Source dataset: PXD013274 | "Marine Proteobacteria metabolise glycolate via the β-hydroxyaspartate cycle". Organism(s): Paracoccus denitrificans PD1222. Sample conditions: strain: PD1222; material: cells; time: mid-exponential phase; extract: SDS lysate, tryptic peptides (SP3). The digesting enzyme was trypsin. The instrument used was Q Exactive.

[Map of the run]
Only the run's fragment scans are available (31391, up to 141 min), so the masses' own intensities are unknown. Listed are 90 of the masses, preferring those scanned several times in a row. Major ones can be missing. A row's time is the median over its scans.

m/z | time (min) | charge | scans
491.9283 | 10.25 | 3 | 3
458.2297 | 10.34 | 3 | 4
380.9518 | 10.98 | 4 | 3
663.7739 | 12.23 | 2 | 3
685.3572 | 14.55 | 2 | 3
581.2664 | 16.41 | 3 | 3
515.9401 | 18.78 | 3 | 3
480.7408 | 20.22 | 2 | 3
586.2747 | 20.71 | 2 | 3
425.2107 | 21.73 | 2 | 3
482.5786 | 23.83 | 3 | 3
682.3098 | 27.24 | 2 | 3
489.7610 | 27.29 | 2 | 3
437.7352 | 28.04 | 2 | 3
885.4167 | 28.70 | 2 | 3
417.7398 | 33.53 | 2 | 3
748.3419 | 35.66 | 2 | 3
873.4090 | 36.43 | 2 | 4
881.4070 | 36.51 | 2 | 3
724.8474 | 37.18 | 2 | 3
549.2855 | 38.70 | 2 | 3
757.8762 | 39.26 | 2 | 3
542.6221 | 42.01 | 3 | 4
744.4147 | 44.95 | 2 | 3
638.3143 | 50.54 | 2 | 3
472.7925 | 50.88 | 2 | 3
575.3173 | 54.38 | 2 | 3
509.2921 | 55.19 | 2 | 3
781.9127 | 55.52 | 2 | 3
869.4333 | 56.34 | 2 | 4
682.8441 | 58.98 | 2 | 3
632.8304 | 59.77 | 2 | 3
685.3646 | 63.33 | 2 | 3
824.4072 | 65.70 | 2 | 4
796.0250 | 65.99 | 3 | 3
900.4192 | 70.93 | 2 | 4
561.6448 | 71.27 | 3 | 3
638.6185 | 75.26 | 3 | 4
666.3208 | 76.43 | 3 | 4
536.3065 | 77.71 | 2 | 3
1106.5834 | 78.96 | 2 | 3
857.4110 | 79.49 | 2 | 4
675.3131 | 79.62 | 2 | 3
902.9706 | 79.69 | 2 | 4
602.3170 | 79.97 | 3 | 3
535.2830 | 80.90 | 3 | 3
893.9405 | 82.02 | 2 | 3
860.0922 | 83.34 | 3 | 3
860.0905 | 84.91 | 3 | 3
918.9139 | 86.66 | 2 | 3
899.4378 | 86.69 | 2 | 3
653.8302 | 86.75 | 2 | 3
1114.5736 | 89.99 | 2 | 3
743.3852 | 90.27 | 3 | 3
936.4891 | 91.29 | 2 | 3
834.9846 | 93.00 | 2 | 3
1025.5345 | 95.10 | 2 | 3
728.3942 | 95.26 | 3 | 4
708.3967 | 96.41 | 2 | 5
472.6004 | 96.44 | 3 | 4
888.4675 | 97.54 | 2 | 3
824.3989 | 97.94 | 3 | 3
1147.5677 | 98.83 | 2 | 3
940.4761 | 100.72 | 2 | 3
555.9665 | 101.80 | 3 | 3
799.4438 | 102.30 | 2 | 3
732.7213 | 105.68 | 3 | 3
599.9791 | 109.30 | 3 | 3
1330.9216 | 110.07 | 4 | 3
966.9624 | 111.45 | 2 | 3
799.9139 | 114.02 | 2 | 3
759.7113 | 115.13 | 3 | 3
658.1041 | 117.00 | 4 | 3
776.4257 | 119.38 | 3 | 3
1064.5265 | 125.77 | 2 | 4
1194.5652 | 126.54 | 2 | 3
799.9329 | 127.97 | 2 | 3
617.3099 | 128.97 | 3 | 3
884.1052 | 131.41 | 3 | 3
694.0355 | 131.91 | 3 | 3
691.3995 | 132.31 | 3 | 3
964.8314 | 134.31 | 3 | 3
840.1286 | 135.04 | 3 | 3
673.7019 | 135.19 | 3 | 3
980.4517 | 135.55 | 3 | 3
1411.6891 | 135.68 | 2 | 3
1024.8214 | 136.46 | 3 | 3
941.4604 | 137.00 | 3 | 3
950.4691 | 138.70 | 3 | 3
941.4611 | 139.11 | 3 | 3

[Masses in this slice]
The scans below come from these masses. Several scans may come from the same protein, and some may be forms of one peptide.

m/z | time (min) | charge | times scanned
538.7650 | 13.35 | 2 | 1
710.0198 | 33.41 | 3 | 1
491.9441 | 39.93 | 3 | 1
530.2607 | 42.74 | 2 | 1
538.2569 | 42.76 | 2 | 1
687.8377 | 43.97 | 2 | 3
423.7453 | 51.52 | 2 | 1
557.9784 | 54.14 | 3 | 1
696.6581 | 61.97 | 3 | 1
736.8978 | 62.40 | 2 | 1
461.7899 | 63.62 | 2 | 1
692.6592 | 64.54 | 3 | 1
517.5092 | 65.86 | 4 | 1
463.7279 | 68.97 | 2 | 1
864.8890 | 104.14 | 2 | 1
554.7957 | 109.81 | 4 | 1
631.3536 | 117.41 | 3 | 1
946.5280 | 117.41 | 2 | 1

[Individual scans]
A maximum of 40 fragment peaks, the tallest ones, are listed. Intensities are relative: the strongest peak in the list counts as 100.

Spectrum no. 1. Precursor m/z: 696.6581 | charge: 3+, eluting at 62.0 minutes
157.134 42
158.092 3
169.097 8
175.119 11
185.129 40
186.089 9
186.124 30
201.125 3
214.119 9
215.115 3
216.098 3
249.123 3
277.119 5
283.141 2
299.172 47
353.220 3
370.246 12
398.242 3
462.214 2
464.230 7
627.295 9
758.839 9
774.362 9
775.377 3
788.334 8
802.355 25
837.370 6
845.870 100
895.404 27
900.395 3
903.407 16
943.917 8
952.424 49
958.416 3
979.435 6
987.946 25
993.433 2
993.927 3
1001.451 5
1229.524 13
Candidate: LANVSSMRPNDEFYTMGR
Assignment confidence: 0.99
Ions assigned:
157.134 → a_2
158.092 → y_1-NH3
175.119 → y_1
185.129 → b_2
186.089 → int. AN
186.124 → int. NV-CO
214.119 → int. NV
215.115 → y_2-NH3
249.123 → int. EF-CO
277.119 → int. EF
299.172 → b_3
370.246 → a_4
398.242 → b_4
462.214 → int. SSMR
464.230 → y_4
627.295 → y_5
758.839 → y_12 2+
774.362 → y_6
802.355 → y_13 2+
845.870 → y_14 2+
895.404 → y_15 2+
903.407 → y_7
943.917 → y_16-NH3 2+
952.424 → y_16 2+
979.435 → y_17-NH3 2+
987.946 → y_17 2+
1229.524 → y_10

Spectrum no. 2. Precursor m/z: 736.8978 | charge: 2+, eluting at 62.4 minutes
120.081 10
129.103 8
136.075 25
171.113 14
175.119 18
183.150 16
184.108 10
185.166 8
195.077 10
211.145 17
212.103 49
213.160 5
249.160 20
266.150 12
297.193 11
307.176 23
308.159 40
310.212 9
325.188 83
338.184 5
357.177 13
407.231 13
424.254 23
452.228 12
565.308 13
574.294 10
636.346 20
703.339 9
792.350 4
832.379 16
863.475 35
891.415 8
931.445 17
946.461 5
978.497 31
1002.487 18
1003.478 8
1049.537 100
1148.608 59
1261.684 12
Candidate: NPLVADQVAINYR
Assignment confidence: 0.99
Ions assigned:
136.075 → immonium Y
171.113 → int. VA
175.119 → y_1
183.150 → int. PL-CO
184.108 → a_2
185.166 → int. LV-CO
195.077 → b_2-NH3
211.145 → int. PL
212.103 → b_2
213.160 → int. LV
297.193 → a_3
307.176 → b_3-H2O
308.159 → b_3-NH3
310.212 → int. PLV
325.188 → b_3
338.184 → y_2
407.231 → b_4-NH3
424.254 → b_4
452.228 → y_3
565.308 → y_4
636.346 → y_5
863.475 → y_7
978.497 → y_8
1049.537 → y_9
1148.608 → y_10
1261.684 → y_11

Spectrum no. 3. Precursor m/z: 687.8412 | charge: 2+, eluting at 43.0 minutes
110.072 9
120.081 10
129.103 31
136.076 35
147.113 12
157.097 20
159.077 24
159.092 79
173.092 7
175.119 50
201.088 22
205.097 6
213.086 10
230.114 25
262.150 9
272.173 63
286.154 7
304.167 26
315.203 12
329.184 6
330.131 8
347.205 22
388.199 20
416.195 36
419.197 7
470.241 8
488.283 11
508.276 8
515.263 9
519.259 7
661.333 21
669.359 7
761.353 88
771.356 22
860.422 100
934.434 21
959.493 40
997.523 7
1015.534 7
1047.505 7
Candidate: TGAWVVGNAGDATR
Assignment confidence: 0.99
Ions assigned:
129.103 → int. VG-CO
157.097 → int. VG
159.077 → b_2
159.092 → immonium W
173.092 → int. AT
175.119 → y_1
230.114 → b_3
286.154 → int. WV
347.205 → y_3
388.199 → a_4
416.195 → b_4
515.263 → b_5
519.259 → y_5
761.353 → y_8
860.422 → y_9
959.493 → y_10

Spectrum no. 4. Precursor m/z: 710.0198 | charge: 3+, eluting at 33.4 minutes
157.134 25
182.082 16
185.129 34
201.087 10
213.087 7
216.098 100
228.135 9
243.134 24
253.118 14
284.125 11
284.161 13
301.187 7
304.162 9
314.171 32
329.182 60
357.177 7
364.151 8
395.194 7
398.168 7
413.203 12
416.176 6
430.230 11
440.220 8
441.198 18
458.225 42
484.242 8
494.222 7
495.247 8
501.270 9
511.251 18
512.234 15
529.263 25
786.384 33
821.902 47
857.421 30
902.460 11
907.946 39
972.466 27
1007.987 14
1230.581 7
Candidate: LAETAAGQRPC[Carbamidomethyl]APSTLAEER
Assignment confidence: 0.90
Ions assigned:
157.134 → a_2
185.129 → b_2
304.162 → y_2
314.171 → b_3
357.177 → int. APST
416.176 → y_3-NH3
786.384 → y_14 2+
821.902 → y_15 2+
857.421 → y_16 2+
902.460 → y_8
907.946 → y_17 2+
972.466 → y_18 2+
1007.987 → y_19 2+
1230.581 → y_11

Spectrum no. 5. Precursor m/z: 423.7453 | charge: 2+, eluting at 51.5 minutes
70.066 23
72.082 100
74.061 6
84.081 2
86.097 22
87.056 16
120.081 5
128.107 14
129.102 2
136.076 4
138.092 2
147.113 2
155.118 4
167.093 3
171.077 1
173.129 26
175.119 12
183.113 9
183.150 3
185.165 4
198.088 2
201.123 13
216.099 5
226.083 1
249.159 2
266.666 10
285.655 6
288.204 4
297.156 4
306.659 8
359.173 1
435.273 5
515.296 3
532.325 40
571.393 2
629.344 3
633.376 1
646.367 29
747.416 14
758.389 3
Candidate: VTNPFLR
Assignment confidence: 0.99
Ions assigned:
70.066 → immonium P
72.082 → immonium V
74.061 → immonium T
86.097 → immonium L/I
87.056 → immonium N
120.081 → immonium F
173.129 → a_2
175.119 → y_1
183.113 → b_2-H2O
198.088 → int. TN-H2O
201.123 → b_2
216.099 → int. TN
266.666 → y_4 2+
288.204 → y_2
297.156 → b_3-H2O
359.173 → int. NPF
435.273 → y_3
515.296 → y_4-NH3
532.325 → y_4
629.344 → y_5-NH3
646.367 → y_5
747.416 → y_6

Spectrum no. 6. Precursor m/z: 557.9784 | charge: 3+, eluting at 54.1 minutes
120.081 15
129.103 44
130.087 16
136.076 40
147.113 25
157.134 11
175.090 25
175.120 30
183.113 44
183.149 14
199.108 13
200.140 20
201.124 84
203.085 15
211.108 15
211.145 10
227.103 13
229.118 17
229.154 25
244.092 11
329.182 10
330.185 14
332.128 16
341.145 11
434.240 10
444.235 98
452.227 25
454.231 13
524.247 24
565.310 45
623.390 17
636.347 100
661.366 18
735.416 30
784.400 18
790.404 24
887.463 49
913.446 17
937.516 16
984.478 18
Compared with scan 2, the neutral mass is about 199.13 Da heavier. The peaks in common include that scan's y_1, y_3, y_4 and y_5. Shifted by that mass: that scan's b_4 to 623.390 (b_6 here).
Candidate: AKNPLVADQVAINYR
Assignment confidence: 0.99
Ions assigned:
136.076 → immonium Y
175.120 → y_1
183.113 → b_2-NH3
200.140 → b_2
452.227 → y_3
565.310 → y_4
623.390 → b_6
636.347 → y_5
735.416 → y_6
937.516 → b_9

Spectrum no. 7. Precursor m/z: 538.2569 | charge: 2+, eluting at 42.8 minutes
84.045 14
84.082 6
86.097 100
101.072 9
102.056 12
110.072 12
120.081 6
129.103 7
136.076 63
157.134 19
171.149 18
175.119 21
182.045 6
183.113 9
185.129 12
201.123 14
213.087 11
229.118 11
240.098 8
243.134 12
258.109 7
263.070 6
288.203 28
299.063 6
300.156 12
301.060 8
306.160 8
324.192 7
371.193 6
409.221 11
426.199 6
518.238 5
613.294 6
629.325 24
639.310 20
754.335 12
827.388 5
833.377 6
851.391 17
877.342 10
Candidate: LADM[Oxidation]PEDIR
Assignment confidence: 0.99
Ions assigned:
84.045 → immonium E-H2O
86.097 → immonium L/I
102.056 → immonium E
157.134 → a_2
175.119 → y_1
185.129 → b_2
288.203 → y_2
300.156 → b_3
306.160 → y_5-H2O 2+
629.325 → y_5
827.388 → y_7-CH4SO

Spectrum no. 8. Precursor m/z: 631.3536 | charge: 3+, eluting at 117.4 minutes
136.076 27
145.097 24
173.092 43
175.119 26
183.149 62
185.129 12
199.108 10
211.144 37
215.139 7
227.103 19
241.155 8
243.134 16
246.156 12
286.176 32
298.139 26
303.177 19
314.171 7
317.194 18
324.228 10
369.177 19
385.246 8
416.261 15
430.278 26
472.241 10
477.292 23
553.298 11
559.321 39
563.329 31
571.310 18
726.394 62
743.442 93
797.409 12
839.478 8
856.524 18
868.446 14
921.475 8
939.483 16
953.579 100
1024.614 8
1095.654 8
Candidate: TALVDAPEAAPILAELAAR
Assignment confidence: 0.99
Ions assigned:
145.097 → a_2
173.092 → b_2
175.119 → y_1
183.149 → int. PI-CO
185.129 → int. AL
199.108 → int. PE-CO
211.144 → int. PI
215.139 → int. EL-CO
227.103 → int. PE
243.134 → int. EL
246.156 → y_2
286.176 → b_3
298.139 → int. APE
314.171 → int. LAE
317.194 → y_3
324.228 → int. PIL
369.177 → int. APEA
385.246 → b_4
430.278 → y_4
477.292 → y_9 2+
553.298 → b_6-H2O
559.321 → y_5
571.310 → b_6
743.442 → y_7
797.409 → b_8
856.524 → y_8
868.446 → b_9
921.475 → b_10-H2O
939.483 → b_10
953.579 → y_9
1024.614 → y_10
1095.654 → y_11

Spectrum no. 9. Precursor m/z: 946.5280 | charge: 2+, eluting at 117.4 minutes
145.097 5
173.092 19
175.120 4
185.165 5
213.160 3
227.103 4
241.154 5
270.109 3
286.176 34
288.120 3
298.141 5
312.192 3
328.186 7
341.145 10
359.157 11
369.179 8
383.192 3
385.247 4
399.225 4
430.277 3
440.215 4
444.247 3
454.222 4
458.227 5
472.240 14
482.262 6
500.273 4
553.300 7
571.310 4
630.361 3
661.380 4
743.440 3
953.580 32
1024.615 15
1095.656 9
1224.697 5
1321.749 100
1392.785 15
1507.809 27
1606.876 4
Same neutral mass as scan 8, at another charge and at about the same time. Shared peaks include that scan's b_4, b_6, y_1, y_4, y_7, y_9, y_10 and y_11.
Candidate: TALVDAPEAAPILAELAAR
Assignment confidence: 0.99
Ions assigned:
145.097 → a_2
173.092 → b_2
175.120 → y_1
185.165 → int. LV-CO
213.160 → int. LV
227.103 → int. PE
286.176 → b_3
298.141 → int. APE
328.186 → int. LVD
369.179 → int. APEA
383.192 → int. VDAP
385.247 → b_4
399.225 → int. ALVD
430.277 → y_4
482.262 → b_5-H2O
500.273 → b_5
553.300 → b_6-H2O
571.310 → b_6
630.361 → y_6
661.380 → y_13 2+
743.440 → y_7
953.580 → y_9
1024.615 → y_10
1095.656 → y_11
1224.697 → y_12
1321.749 → y_13
1392.785 → y_14
1507.809 → y_15
1606.876 → y_16

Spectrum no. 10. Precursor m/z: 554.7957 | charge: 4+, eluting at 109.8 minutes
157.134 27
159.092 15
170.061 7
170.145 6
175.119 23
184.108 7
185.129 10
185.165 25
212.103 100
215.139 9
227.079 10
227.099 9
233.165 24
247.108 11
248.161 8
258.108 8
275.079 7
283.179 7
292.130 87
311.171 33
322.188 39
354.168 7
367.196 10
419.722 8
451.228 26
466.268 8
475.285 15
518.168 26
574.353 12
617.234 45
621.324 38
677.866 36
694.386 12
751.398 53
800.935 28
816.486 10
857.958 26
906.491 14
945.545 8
Candidate: SGFIPNVFLTLAHRPDEFR
Assignment confidence: 0.99
Ions assigned:
157.134 → int. LA-CO
175.119 → y_1
184.108 → int. PN-CO
185.129 → int. LA
212.103 → int. PN
215.139 → int. LT
292.130 → b_3
311.171 → int. PNV
322.188 → y_2
451.228 → y_3
621.324 → y_10 2+
677.866 → y_11 2+
751.398 → y_12 2+
800.935 → y_13 2+
857.958 → y_14 2+

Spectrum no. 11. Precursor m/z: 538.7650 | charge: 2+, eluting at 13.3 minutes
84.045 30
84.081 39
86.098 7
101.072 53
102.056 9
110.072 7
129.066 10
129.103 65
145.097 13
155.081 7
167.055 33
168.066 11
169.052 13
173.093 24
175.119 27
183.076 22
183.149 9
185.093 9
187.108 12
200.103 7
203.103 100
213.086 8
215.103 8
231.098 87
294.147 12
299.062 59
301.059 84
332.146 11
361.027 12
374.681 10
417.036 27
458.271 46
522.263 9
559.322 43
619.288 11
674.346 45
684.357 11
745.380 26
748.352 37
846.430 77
Candidate: TETADTPVSR
Assignment confidence: 0.99
Ions assigned:
84.045 → immonium E-H2O
102.056 → immonium E
145.097 → int. TA-CO
155.081 → int. TA-H2O
173.093 → int. TA
175.119 → y_1
187.108 → int. VS
203.103 → a_2
213.086 → b_2-H2O
231.098 → b_2
332.146 → b_3
458.271 → y_4
559.322 → y_5
674.346 → y_6
745.380 → y_7
846.430 → y_8

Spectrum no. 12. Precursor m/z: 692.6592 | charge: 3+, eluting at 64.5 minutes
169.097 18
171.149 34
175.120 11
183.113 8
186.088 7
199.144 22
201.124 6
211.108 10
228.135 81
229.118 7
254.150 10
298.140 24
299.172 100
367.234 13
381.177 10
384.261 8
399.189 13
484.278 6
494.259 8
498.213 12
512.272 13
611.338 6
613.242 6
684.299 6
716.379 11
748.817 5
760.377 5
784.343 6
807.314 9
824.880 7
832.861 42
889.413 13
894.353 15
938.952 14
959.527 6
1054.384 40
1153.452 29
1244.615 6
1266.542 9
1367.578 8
Candidate: LNALPAETLVC[Carbamidomethyl]SGHDYC[Carbamidomethyl]R
Assignment confidence: 0.99
Ions assigned:
169.097 → int. PA
175.120 → y_1
186.088 → int. NA
211.108 → b_2-NH3
228.135 → b_2
298.140 → int. PAE
299.172 → b_3
399.189 → int. PAET
498.213 → y_3
512.272 → int. PAETL
611.338 → int. PAETLV
613.242 → y_4
684.299 → y_11 2+
748.817 → y_12 2+
784.343 → y_13 2+
807.314 → y_6
832.861 → y_14 2+
889.413 → y_15 2+
894.353 → y_7
1054.384 → y_8
1153.452 → y_9
1266.542 → y_10
1367.578 → y_11

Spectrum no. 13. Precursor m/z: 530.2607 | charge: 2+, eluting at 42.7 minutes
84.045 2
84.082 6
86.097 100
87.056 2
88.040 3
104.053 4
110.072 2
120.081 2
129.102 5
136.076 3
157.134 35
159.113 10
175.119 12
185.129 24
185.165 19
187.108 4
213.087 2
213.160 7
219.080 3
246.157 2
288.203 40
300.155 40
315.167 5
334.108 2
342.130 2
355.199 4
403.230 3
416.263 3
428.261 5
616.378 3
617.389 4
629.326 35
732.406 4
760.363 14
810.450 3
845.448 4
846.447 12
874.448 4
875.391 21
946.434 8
Against scan 7, this peptide measures about 15.99 Da lighter. Shared peaks include that scan's b_2, b_3, y_1, y_2 and y_5.
Candidate: LADMPEDIR
Assignment confidence: 0.99
Ions assigned:
84.045 → immonium E-H2O
86.097 → immonium L/I
88.040 → immonium D
104.053 → immonium M
157.134 → a_2
175.119 → y_1
185.129 → b_2
288.203 → y_2
300.155 → b_3
315.167 → y_5 2+
342.130 → int. PED
403.230 → y_3
629.326 → y_5
760.363 → y_6
875.391 → y_7
946.434 → y_8

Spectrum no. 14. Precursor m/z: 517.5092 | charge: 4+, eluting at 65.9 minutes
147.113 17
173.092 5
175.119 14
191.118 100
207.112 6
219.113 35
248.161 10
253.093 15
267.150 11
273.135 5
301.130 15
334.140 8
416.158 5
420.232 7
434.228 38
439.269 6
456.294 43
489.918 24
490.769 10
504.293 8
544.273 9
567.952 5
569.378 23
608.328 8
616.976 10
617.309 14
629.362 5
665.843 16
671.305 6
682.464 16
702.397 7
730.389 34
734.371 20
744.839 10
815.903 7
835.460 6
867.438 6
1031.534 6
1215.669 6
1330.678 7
Candidate: AFFAYHDALMDRPGNLTK
Assignment confidence: 0.99
Ions assigned:
147.113 → y_1
191.118 → a_2
219.113 → b_2
248.161 → y_2
253.093 → int. HD
273.135 → int. YH-CO
301.130 → int. YH
416.158 → int. YHD
489.918 → y_13 3+
544.273 → y_14 3+
567.952 → y_15 3+
608.328 → y_11 2+
616.976 → y_16 3+
617.309 → y_16 3+ isotope
629.362 → y_6
665.843 → y_12 2+
734.371 → y_13 2+
815.903 → y_14 2+
1031.534 → y_9
1330.678 → y_12

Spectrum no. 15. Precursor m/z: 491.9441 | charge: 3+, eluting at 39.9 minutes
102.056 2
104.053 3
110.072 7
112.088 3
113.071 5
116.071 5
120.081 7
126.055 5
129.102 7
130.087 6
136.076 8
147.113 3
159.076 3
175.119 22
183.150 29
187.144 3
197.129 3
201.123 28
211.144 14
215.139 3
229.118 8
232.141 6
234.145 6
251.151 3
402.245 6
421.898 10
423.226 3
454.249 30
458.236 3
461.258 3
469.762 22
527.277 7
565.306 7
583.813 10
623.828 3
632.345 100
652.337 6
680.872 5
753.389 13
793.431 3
Candidate: LPPLDQPVRPGER
Assignment confidence: 0.99
Ions assigned:
102.056 → immonium E
112.088 → immonium R-NH3
175.119 → y_1
183.150 → a_2
197.129 → int. PV
201.123 → int. LD-CO
211.144 → b_2
229.118 → int. LD
421.898 → y_11 3+
423.226 → int. PPLD
454.249 → y_12 3+
458.236 → y_4
469.762 → y_8 2+
527.277 → y_9 2+
583.813 → y_10 2+
623.828 → y_11-NH3 2+
632.345 → y_11 2+
680.872 → y_12 2+
793.431 → y_7-NH3

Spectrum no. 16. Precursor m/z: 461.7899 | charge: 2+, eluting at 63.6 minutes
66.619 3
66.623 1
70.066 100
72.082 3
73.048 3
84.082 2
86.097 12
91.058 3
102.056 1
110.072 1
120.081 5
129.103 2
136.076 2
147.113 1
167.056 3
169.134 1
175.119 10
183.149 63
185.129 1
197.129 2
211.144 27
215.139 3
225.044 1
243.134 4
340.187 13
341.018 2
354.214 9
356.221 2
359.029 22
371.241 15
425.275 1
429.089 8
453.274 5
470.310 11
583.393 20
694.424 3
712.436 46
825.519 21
Candidate: PLELVPVR
Assignment confidence: 0.99
Ions assigned:
70.066 → immonium P
72.082 → immonium V
86.097 → immonium L/I
102.056 → immonium E
169.134 → int. VP-CO
175.119 → y_1
183.149 → a_2
197.129 → int. VP
211.144 → b_2
215.139 → int. LE-CO
243.134 → int. LE
340.187 → b_3
354.214 → y_3-NH3
356.221 → int. LEL
371.241 → y_3
425.275 → a_4
453.274 → b_4
470.310 → y_4
583.393 → y_5
694.424 → y_6-H2O
712.436 → y_6
825.519 → y_7

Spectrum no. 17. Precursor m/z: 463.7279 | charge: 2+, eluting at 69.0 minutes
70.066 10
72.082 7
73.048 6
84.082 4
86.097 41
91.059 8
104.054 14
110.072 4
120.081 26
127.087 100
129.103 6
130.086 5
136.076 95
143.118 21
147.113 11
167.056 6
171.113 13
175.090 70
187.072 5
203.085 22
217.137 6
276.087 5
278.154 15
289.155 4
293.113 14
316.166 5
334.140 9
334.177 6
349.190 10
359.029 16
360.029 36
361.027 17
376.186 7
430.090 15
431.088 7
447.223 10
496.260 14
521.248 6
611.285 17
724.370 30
Candidate: AMLDFAMK
Assignment confidence: 0.99
Ions assigned:
84.082 → immonium K-NH3
86.097 → immonium L/I
104.054 → immonium M
120.081 → immonium F
129.103 → y_1-H2O
130.086 → y_1-NH3
147.113 → y_1
175.090 → a_2
203.085 → b_2
278.154 → y_2
316.166 → b_3
334.140 → int. DFA
349.190 → y_3
376.186 → int. LDF
447.223 → int. LDFA
496.260 → y_4
611.285 → y_5
724.370 → y_6

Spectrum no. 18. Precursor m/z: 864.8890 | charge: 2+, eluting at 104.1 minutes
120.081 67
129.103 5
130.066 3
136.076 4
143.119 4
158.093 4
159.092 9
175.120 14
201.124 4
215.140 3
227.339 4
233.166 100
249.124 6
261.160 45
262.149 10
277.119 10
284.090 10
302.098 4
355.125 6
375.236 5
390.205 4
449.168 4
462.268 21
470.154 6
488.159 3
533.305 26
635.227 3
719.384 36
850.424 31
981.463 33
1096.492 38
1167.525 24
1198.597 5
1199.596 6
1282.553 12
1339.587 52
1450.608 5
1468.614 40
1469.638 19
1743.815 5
Candidate: LFEGDADMMWASLSR
Assignment confidence: 0.99
Ions assigned:
120.081 → immonium F
158.093 → y_1-NH3
159.092 → immonium W
175.120 → y_1
201.124 → int. SL
233.166 → a_2
249.124 → int. FE-CO
261.160 → b_2
262.149 → y_2
277.119 → int. FE
284.090 → int. EGD-H2O
302.098 → int. EGD
375.236 → y_3
390.205 → b_3
449.168 → int. MMW
462.268 → y_4
533.305 → y_5
719.384 → y_6
850.424 → y_7
981.463 → y_8
1096.492 → y_9
1167.525 → y_10
1282.553 → y_11
1339.587 → y_12
1450.608 → y_13-H2O
1468.614 → y_13

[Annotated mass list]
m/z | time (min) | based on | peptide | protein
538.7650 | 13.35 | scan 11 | TETADTPVSR | Uncharacterized peroxidase-related enzyme (A1BAW1)
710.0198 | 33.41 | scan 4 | LAETAAGQRPC[Carbamidomethyl]APSTLAEER | gloB
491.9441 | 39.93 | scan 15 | LPPLDQPVRPGER | gloB
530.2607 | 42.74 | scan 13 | LADMPEDIR | Uncharacterized peroxidase-related enzyme (A1BAW1)
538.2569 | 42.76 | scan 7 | LADM[Oxidation]PEDIR | Uncharacterized peroxidase-related enzyme (A1BAW1)
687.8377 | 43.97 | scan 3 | TGAWVVGNAGDATR | gloB
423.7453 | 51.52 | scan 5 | VTNPFLR | gloB
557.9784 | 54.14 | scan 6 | AKNPLVADQVAINYR | Uncharacterized peroxidase-related enzyme (A1BAW1)
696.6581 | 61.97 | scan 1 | LANVSSMRPNDEFYTMGR | Uncharacterized peroxidase-related enzyme (A1BAW1)
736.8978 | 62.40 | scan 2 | NPLVADQVAINYR | Uncharacterized peroxidase-related enzyme (A1BAW1)
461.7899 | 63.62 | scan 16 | PLELVPVR | gloB
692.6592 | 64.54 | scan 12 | LNALPAETLVC[Carbamidomethyl]SGHDYC[Carbamidomethyl]R | gloB
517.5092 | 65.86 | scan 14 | AFFAYHDALMDRPGNLTK | Uncharacterized peroxidase-related enzyme (A1BAW1)
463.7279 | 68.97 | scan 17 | AMLDFAMK | Uncharacterized peroxidase-related enzyme (A1BAW1)
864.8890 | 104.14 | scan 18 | LFEGDADMMWASLSR | gloB
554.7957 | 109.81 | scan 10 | SGFIPNVFLTLAHRPDEFR | Uncharacterized peroxidase-related enzyme (A1BAW1)
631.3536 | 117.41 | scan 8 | TALVDAPEAAPILAELAAR | gloB
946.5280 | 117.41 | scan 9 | TALVDAPEAAPILAELAAR | gloB

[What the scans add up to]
- Scans 1, 2, 6, 7, 10, 11, 13, 14 and 17: 8 peptides of Uncharacterized peroxidase-related enzyme (Pden_4592, A1BAW1). These scans cover residues 2-11, 17-25, 35-71, 102-116, 126-133 and 175-192 of its 192 residues.
- Scans 3, 4, 5, 8, 9, 12, 15, 16 and 18: 8 peptides of Hydroxyacylglutathione hydrolase (gloB, A1B8N5). These scans cover residues 2-9, 25-43, 70-96, 141-173 and 193-219 of its 248 residues.